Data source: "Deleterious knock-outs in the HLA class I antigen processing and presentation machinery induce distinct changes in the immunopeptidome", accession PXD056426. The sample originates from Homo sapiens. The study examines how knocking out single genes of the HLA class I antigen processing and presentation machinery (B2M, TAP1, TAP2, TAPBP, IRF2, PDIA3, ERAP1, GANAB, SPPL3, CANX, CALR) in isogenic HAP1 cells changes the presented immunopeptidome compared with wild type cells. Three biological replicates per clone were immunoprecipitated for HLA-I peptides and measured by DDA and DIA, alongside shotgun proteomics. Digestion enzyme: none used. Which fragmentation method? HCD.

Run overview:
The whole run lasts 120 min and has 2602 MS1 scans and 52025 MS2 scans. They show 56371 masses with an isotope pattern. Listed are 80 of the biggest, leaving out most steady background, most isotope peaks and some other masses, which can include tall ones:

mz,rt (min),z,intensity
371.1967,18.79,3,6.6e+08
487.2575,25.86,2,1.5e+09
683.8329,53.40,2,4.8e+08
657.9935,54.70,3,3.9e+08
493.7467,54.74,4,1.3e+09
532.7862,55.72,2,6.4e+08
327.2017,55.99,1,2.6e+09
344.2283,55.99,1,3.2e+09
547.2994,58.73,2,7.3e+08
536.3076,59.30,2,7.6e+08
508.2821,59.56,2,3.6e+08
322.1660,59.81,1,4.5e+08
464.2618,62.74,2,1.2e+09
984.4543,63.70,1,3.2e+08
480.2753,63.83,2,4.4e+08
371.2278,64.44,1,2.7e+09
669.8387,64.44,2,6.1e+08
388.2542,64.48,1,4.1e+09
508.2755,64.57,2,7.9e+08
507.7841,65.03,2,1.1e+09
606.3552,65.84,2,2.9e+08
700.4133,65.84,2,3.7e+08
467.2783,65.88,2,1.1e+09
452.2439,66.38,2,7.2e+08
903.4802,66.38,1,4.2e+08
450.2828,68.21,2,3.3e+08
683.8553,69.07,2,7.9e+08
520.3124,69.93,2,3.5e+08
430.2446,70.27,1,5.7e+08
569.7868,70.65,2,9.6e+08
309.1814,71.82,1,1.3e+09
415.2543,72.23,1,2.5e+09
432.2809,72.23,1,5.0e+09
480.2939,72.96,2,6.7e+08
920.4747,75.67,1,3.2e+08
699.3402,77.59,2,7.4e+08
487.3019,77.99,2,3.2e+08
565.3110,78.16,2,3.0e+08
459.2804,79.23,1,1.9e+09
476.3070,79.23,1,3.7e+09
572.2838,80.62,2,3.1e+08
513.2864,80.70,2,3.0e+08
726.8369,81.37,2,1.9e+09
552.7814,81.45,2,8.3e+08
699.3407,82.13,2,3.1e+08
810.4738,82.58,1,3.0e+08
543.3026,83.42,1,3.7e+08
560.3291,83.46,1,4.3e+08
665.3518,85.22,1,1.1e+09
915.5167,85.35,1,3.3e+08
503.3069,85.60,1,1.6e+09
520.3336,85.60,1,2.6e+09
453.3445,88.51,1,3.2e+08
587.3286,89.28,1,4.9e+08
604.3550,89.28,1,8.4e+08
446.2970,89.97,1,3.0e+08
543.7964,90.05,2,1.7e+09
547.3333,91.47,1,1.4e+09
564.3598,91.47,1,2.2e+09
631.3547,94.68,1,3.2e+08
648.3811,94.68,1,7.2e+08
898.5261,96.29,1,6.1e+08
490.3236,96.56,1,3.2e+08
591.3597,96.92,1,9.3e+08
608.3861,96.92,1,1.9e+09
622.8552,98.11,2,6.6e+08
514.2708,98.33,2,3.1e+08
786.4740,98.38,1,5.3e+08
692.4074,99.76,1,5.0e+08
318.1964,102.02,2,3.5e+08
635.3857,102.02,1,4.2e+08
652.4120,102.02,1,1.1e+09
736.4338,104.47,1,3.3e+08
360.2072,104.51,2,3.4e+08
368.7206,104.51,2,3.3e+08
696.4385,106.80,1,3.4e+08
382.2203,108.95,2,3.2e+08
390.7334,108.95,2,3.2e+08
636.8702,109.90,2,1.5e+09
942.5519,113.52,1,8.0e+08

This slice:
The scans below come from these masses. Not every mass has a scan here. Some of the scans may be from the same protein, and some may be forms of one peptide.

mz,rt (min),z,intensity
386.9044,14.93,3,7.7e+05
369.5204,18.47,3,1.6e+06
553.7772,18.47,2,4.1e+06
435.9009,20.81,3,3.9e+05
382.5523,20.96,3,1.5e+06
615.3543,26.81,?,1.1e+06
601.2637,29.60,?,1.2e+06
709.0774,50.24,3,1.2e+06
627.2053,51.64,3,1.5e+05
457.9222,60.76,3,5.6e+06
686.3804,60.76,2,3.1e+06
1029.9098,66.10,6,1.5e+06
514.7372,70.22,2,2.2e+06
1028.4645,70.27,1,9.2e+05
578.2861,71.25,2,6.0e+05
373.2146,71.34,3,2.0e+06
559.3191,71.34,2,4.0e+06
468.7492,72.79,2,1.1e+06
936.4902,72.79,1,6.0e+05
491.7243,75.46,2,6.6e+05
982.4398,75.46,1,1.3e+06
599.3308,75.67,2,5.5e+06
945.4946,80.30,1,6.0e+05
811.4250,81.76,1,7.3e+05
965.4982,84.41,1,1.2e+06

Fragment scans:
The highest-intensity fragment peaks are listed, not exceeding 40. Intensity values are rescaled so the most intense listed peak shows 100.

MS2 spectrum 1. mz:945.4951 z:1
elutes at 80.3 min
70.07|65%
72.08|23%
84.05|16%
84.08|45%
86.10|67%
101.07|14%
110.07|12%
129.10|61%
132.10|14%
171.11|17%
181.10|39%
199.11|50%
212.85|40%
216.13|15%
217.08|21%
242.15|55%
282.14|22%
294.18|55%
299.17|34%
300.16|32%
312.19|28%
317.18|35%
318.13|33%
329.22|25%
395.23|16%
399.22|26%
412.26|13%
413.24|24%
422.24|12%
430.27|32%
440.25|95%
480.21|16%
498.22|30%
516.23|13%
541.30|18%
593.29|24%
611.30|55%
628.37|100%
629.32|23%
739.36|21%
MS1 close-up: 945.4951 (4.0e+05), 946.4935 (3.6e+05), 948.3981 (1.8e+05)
Explained peaks: y1 (132.10), y3 (317.18), y4 (430.27), y6 (628.37), b2 (217.08), b3 (318.13), b5 (516.23), b6 (629.32), y2-H2O (171.11), y3-H2O (299.17), y4-H2O (412.26), y4-NH3 (413.24), b5-H2O (498.22), b6-H2O (611.30), b7-H2O (739.36), internal TP-H2O (181.10), internal TP (199.11), internal LQ (242.15), internal TPT-H2O (282.14), internal PTL-H2O (294.18), internal TPT (300.16), internal PTL (312.19), internal PTLQ (440.25), Imm-P (70.07), Imm-E-H2O (84.05), Imm-L/I (86.10), Imm-Q (101.07)
Possible peptides:
- SETPTLQGL | 0.99
Protein: ATP-binding cassette sub-family C member 4 (ABCC4, O15439)

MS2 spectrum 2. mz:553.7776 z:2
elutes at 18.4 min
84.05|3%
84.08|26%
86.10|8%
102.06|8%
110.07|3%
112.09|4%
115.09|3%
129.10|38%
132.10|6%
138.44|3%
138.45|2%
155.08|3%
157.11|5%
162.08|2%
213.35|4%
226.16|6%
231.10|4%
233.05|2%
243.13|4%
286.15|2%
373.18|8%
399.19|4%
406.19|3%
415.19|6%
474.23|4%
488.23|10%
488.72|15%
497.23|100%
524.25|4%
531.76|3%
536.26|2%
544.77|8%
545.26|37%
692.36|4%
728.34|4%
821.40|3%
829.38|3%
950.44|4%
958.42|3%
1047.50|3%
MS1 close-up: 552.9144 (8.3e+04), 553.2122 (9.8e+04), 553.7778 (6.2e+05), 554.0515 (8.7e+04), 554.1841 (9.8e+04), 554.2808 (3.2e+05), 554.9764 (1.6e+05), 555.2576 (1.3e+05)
Explained peaks: y1 (132.10), y6 (692.36), y7 (821.40), y8 (950.44), b2 (286.15), b3 (415.19), b6 2+ (373.18), b8 2+ (488.23), y2-H2O (243.13), b6-NH3 (728.34), b7-NH3 (829.38), b8-NH3 (958.42), precursor-H2O 2+ (544.77), precursor-NH3 2+ (545.26), internal SRTE (474.23), Imm-E-H2O (84.05), Imm-L/I (86.10), Imm-E (102.06), Imm-R-NH3 (112.09)
Possible peptides:
- REESSRTEI | 0.99
Protein: Zinc finger CCCH domain-containing protein 13 (ZC3H13, Q5T200)

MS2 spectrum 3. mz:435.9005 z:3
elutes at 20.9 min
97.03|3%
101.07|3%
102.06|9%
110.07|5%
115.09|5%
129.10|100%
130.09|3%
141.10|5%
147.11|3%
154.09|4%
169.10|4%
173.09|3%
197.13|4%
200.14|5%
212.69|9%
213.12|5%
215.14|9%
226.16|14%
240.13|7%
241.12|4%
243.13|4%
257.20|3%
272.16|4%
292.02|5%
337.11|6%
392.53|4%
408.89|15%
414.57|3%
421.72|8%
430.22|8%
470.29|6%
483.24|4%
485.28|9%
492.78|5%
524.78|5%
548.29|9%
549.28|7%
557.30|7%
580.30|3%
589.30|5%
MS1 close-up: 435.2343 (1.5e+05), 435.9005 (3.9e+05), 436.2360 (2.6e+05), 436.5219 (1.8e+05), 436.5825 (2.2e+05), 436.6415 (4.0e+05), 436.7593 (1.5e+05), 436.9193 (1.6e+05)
Explained peaks: y4 (549.28), y8 2+ (524.78), y9 2+ (589.30), y2-CH4SO (215.14), y4-CH4SO (485.28), y8-CH4SO 2+ (492.78), y9-CH4SO 2+ (557.30), y9-H2O 2+ (580.30), b2-H2O (240.13), b2-NH3 (241.12), b4-NH3 (483.24), precursor-CH4SO 3+ (414.57), precursor-NH3 3+ (430.22), Imm-E (102.06)
Possible peptides:
- KELEEKNRM[Oxidation]L | 0.90
Protein: General transcription factor IIH subunit 1 (GTF2H1, P32780)

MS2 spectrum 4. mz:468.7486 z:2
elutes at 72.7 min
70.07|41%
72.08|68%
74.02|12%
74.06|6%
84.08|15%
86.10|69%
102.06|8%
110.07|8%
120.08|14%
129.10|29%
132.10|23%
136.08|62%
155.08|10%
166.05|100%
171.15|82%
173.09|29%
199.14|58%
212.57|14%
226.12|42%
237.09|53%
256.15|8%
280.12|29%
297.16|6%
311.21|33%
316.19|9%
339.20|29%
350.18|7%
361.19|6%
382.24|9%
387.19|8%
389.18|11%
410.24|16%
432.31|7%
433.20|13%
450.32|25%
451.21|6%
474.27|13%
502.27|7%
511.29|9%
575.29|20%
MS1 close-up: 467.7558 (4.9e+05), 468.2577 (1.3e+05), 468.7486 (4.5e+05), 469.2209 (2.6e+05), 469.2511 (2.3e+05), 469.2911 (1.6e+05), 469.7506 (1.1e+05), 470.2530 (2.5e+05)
Explained peaks: y1 (166.05), y2 (237.09), y3 (350.18), y6 (575.29), b2 (199.14), y1-CH4SO (102.06), y2-CH4SO (173.09), y6-CH4SO (511.29), a2 (171.15), internal PG (155.08), internal PGA (226.12), internal PGAI (339.20), internal YPGA (389.18), internal PGAIA (410.24), Imm-P (70.07), Imm-V (72.08), Imm-L/I (86.10), Imm-Y (136.08)
Possible peptides:
- VVYPGAIAM[Oxidation] | 0.99
Protein: Transcription factor SOX-5 (SOX5, P35711)

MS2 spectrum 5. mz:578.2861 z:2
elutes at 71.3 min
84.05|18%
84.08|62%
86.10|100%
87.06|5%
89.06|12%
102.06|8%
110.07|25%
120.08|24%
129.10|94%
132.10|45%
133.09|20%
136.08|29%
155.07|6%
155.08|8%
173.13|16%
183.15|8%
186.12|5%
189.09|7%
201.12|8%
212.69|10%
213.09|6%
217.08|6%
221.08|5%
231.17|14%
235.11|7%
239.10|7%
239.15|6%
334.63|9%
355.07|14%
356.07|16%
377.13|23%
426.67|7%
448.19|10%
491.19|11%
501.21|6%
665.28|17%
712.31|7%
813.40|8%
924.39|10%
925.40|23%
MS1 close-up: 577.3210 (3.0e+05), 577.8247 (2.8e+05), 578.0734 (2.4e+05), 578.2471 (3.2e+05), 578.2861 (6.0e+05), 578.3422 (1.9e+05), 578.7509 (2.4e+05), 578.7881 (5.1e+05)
Explained peaks: y1 (132.10), y2 (231.17), b5 (665.28), b7 (925.40), Imm-E-H2O (84.05), Imm-K-NH3 (84.08), Imm-L/I (86.10), Imm-E (102.06), Imm-Y (136.08)
Possible peptides:
- KEYDEPYVL | 0.90
Protein: ATP-binding cassette sub-family C member 4 (ABCC4, O15439)

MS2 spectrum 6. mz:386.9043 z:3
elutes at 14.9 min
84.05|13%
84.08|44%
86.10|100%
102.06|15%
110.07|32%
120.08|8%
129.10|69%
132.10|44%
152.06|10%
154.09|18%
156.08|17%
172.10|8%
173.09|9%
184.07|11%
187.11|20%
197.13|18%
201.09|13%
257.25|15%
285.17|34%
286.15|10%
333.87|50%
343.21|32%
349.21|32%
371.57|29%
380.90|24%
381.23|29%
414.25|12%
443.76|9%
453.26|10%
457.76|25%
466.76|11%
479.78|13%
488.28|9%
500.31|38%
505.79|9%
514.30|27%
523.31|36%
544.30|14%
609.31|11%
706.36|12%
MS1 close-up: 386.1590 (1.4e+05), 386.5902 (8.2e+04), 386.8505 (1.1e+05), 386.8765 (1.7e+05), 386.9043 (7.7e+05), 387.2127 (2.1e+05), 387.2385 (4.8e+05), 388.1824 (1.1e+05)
Explained peaks: y1 (132.10), b2 (286.15), b3 (414.25), b7 2+ (457.76), b8 2+ (514.30), b8-NH3 2+ (505.79), precursor-H2O 3+ (380.90), precursor-NH3 3+ (381.23), Imm-E-H2O (84.05), Imm-K-NH3 (84.08), Imm-L/I (86.10), Imm-E (102.06)
Possible peptides:
- REKSKRELL | 0.99
Protein: Enhancer of polycomb homolog 1 (EPC1, Q9H2F5)

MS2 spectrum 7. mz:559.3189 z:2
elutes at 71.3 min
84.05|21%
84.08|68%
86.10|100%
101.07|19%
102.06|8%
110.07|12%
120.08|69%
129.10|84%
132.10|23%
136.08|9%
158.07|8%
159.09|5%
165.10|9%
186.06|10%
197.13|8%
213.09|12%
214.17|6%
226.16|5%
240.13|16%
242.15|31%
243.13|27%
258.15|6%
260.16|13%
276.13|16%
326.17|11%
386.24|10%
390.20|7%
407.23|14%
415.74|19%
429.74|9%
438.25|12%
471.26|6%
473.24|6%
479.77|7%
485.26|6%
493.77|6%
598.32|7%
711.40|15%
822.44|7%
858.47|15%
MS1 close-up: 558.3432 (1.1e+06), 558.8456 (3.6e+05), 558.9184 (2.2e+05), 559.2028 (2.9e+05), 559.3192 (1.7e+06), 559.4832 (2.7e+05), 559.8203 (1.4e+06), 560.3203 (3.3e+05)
Explained peaks: y1 (132.10), y2 (260.16), y3 (407.23), b2 (258.15), b3 (386.24), b4 2+ (242.15), b5 (598.32), b6 (711.40), b7 (858.47), b7 2+ (429.74), b8 2+ (493.77), y2-NH3 (243.13), y3-NH3 (390.20), b2-H2O (240.13), b8-NH3 2+ (485.26), internal PD (213.09), internal KP (226.16), internal FQ (276.13), internal PDI (326.17), internal PDIF (473.24), Imm-E-H2O (84.05), Imm-K-NH3 (84.08), Imm-L/I (86.10), Imm-Q (101.07), Imm-E (102.06), Imm-F (120.08)
Possible peptides:
- KEKPDIFQL | 0.99
Protein: WD repeat-containing protein 75 (WDR75, Q8IWA0)

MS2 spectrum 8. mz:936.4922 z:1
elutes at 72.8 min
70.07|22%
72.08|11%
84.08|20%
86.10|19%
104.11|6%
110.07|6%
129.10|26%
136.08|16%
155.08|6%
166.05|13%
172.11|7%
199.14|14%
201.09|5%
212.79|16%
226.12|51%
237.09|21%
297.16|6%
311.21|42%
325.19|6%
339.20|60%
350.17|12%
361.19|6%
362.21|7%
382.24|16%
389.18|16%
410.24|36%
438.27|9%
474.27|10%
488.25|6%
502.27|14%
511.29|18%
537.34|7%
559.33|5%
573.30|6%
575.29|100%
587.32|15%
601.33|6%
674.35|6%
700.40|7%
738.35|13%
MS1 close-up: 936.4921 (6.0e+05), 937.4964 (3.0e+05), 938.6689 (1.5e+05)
Same neutral mass as scan 4, in a different charge state and at about the same time. Recurring here: that scan's b2, y1, y2, y3 and y6.
Explained peaks: y1 (166.05), y2 (237.09), y3 (350.17), y6 (575.29), y7 (738.35), b2 (199.14), b3 (362.21), b6 (587.32), b7 (700.40), y6-CH4SO (511.29), y7-CH4SO (674.35), a6 (559.33), internal PGA (226.12), internal PGAI (339.20), internal YPGA (389.18), internal PGAIA (410.24), Imm-P (70.07), Imm-V (72.08), Imm-L/I (86.10), Imm-Y (136.08)
Possible peptides:
- VVYPGAIAM[Oxidation] | 0.99
Protein: Transcription factor SOX-5 (SOX5, P35711)

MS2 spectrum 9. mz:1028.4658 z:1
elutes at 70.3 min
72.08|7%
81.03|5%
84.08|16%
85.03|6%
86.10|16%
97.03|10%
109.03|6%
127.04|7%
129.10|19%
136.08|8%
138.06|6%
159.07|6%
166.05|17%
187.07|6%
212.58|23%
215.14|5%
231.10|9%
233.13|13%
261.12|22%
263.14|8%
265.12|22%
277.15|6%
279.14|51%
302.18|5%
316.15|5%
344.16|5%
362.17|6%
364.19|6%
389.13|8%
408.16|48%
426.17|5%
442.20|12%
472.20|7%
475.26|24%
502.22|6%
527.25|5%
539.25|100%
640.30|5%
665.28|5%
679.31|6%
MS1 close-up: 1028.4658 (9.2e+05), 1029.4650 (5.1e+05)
Explained peaks: y1 (166.05), y2 (265.12), y3 (364.19), y4 (527.25), b2 (187.07), b4 (389.13), b5 (502.22), b6 (665.28), Imm-V (72.08), Imm-L/I (86.10), Imm-Y (136.08)
Possible peptides:
- GESDIYVVM[Oxidation] | 0.99
Protein: Isobutyryl-CoA dehydrogenase, mitochondrial (ACAD8, Q9UKU7)

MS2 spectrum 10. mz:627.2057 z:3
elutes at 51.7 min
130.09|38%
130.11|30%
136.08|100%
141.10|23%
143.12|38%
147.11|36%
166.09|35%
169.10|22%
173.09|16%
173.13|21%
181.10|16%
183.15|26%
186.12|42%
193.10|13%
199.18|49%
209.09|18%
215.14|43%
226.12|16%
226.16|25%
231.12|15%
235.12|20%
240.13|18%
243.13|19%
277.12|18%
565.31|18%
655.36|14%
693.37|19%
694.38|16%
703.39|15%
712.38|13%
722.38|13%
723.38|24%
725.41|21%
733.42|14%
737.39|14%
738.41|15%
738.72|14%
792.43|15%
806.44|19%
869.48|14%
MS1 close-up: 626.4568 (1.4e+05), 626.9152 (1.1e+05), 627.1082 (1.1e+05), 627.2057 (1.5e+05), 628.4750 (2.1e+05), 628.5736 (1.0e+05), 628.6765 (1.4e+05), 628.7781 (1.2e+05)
Explained peaks: no assignments
Possible peptides: no confident match

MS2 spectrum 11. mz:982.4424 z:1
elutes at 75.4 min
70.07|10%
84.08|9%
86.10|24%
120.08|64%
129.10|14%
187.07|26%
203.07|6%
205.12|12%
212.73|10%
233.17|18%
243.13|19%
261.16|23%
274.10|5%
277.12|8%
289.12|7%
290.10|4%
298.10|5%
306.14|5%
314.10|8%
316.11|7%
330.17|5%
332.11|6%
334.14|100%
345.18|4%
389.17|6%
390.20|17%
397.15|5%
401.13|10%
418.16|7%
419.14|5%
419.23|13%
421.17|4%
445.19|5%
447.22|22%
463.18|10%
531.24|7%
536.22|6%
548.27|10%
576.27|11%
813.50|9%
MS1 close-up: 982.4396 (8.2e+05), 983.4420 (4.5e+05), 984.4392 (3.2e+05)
Explained peaks: y2 (205.12), y5 (536.22), b2 (187.07), b3 (334.14), b4 (447.22), b5 (576.27), y4-H2O (389.17), a3 (306.14), a4 (419.23), a5 (548.27), internal SD (203.07), internal FL-CO (233.17), internal LE (243.13), internal FL (261.16), internal EF (277.12), internal SDS (290.10), internal ESD-H2O (314.10), internal LES (330.17), internal ESD (332.11), internal EFL (390.20), internal ESDS (419.14), internal LESD (445.19), Imm-L/I (86.10), Imm-F (120.08)
Possible peptides:
- GEFLESDSV | 0.99
Protein: Nestin (NES, P48681)

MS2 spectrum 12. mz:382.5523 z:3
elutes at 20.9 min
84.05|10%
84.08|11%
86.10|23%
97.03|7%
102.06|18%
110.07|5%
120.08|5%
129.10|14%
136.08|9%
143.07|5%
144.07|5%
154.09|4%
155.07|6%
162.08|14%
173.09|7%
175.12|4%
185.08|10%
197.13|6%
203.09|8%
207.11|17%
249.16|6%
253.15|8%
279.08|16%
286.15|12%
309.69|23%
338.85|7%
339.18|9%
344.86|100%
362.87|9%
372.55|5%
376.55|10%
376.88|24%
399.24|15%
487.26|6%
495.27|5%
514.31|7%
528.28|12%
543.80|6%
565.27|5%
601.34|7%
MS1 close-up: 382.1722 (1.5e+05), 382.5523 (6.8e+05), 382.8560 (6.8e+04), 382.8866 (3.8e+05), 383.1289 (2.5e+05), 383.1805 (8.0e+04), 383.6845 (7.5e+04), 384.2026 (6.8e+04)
Explained peaks: y5 2+ (309.69), y8 2+ (495.27), b2 (286.15), b3 (399.24), b4 (528.28), y4-NH3 (514.31), y5-NH3 (601.34), precursor-H2O 3+ (376.55), precursor-NH3 3+ (376.88), Imm-E-H2O (84.05), Imm-L/I (86.10), Imm-E (102.06)
Possible peptides:
- RELESSRRL | 0.99
Protein: Coiled-coil domain-containing protein 22 (CCDC22, O60826)

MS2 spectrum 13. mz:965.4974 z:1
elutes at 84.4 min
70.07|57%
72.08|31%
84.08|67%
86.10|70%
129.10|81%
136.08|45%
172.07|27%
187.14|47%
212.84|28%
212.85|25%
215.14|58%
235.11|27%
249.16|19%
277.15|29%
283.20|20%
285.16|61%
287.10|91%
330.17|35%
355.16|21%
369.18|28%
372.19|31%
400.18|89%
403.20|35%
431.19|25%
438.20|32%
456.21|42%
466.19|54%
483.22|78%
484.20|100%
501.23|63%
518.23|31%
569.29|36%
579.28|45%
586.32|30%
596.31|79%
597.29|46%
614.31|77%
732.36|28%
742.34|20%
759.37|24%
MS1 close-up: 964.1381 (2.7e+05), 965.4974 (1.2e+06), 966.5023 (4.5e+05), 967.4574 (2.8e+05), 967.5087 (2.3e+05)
Explained peaks: b2 (215.14), b3 (330.17), b5 (501.23), b6 (614.31), b4-H2O (369.18), b5-H2O (483.22), b5-NH3 (484.20), b6-H2O (596.31), b6-NH3 (597.29), b7-H2O (759.37), a2 (187.14), a6 (586.32), internal GN (172.07), internal YA (235.11), internal LY-CO (249.16), internal LY (277.15), internal GNL (285.16), internal DGN (287.10), internal LDGN (400.18), Imm-V (72.08), Imm-L/I (86.10), Imm-Y (136.08)
Possible peptides:
- TLDGNLYAV | 0.99
Protein: Kelch-like protein 17 (KLHL17, Q6TDP4)

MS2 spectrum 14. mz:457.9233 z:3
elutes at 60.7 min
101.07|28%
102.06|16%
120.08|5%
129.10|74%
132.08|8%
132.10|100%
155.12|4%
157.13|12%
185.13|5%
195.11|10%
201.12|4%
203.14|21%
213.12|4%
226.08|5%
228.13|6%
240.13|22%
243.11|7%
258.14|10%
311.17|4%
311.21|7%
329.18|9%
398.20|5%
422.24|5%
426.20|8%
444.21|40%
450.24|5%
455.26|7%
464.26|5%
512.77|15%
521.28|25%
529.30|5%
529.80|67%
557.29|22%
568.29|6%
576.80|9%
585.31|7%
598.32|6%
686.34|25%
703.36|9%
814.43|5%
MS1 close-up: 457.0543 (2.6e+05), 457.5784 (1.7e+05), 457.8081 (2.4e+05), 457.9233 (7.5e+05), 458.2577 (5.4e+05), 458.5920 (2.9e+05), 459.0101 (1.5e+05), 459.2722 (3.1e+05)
Explained peaks: y1 (132.10), y2 (203.14), b2 (258.14), b3 (329.18), b4 (444.21), b5 (557.29), b6 (686.34), b7 (814.43), b8 2+ (464.26), b9 2+ (521.28), b10 2+ (585.31), y2-H2O (185.13), b2-H2O (240.13), b3-H2O (311.17), b4-H2O (426.20), b8-H2O 2+ (455.26), b9-NH3 2+ (512.77), b10-NH3 2+ (576.80), a5 (529.30), internal LN (228.13), internal NQ (243.11), Imm-Q (101.07), Imm-E (102.06)
Possible peptides:
- KEADIEKLNQAL | 0.99
Protein: Sperm-associated antigen 5 (SPAG5, Q96R06)

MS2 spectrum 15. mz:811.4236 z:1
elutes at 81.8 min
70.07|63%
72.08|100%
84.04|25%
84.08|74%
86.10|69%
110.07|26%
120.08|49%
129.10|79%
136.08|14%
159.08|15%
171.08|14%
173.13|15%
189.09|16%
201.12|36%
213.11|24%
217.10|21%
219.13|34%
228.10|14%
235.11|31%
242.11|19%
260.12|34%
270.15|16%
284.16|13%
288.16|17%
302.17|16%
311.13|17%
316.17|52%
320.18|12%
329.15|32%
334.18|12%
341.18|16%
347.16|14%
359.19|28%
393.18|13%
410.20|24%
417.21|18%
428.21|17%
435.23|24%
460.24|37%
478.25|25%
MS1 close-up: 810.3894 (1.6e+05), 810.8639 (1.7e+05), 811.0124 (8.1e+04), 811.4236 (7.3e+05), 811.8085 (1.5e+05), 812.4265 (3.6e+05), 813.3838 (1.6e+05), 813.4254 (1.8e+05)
Explained peaks: y2 (219.13), y3 (320.18), y5 (478.25), b2 (235.11), b3 (334.18), b4 (435.23), y2-H2O (201.12), y3-H2O (302.17), y4-H2O (359.19), y5-H2O (460.24), b4-H2O (417.21), internal TGT-H2O (242.11), internal TGT (260.12), internal SVT-H2O (270.15), internal SVT (288.16), internal TGTS (347.16), Imm-V (72.08), Imm-L/I (86.10), Imm-F (120.08)
Possible peptides:
- FSVTGTSL | 0.90
Protein: WD repeat-containing protein 75 (WDR75, Q8IWA0)

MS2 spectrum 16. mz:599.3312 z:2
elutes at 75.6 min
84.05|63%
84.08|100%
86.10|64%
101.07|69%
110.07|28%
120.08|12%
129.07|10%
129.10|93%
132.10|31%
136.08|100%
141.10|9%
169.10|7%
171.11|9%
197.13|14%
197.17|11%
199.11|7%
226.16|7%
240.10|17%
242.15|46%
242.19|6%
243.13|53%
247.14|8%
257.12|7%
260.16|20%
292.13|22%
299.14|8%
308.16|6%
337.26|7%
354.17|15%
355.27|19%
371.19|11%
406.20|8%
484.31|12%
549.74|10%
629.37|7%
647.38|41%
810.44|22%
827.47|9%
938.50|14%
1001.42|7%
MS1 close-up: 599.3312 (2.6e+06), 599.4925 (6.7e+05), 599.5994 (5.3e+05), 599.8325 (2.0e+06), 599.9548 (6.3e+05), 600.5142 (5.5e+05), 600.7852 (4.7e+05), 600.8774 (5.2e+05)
Explained peaks: y1 (132.10), y2 (260.16), b2 (242.19), b3 (355.27), b4 (484.31), b5 (647.38), b6 (810.44), b7 (938.50), y2-H2O (242.15), y2-NH3 (243.13), y3-NH3 (371.19), b3-H2O (337.26), b5-H2O (629.37), internal QQ (257.12), internal YQ (292.13), internal IEY (406.20), Imm-E-H2O (84.05), Imm-K-NH3 (84.08), Imm-L/I (86.10), Imm-Q (101.07), Imm-Y (136.08)
Possible peptides:
- KLIEYYQQL | 0.99
Protein: Dynactin subunit 4 (DCTN4, Q9UJW0)

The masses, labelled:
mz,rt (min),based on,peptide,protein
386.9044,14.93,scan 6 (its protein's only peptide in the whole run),REKSKRELL,EPC1 (rests on one peptide)
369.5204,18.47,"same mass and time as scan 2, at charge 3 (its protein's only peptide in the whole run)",REESSRTEI,ZC3H13 (rests on one peptide)
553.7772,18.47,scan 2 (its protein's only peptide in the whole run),REESSRTEI,ZC3H13 (rests on one peptide)
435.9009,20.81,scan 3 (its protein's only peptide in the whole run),KELEEKNRM[Oxidation]L,GTF2H1 (rests on one peptide)
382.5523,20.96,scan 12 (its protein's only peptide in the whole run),RELESSRRL,CCDC22 (rests on one peptide)
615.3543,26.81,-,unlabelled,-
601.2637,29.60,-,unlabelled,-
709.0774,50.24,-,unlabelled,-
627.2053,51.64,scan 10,unlabelled,-
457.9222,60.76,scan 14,KEADIEKLNQAL,SPAG5
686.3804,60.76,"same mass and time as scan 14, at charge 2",KEADIEKLNQAL,SPAG5
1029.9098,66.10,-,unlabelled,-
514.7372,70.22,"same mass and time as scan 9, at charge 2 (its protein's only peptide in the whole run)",GESDIYVVM[Oxidation],ACAD8 (rests on one peptide)
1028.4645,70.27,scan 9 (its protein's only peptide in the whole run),GESDIYVVM[Oxidation],ACAD8 (rests on one peptide)
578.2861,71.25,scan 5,KEYDEPYVL,ABCC4
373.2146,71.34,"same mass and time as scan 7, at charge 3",KEKPDIFQL,WDR75
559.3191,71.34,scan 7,KEKPDIFQL,WDR75
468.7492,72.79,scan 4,VVYPGAIAM[Oxidation],SOX5
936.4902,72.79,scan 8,VVYPGAIAM[Oxidation],SOX5
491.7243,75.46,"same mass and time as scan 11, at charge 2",GEFLESDSV,NES
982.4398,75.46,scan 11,GEFLESDSV,NES
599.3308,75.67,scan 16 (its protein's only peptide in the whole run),KLIEYYQQL,DCTN4 (rests on one peptide)
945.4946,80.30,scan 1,SETPTLQGL,ABCC4
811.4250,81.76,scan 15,FSVTGTSL,WDR75
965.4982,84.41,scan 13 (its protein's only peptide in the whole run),TLDGNLYAV,KLHL17 (rests on one peptide)

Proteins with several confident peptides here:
- Scans 1 and 5: 2 peptides of ATP-binding cassette sub-family C member 4 (ABCC4, O15439). These scans cover residues 423-431 and 1253-1261 of its 1325 residues.
- Scans 7 and 15: 2 peptides of WD repeat-containing protein 75 (WDR75, Q8IWA0). These scans cover residues 121-129 and 256-263 of its 830 residues.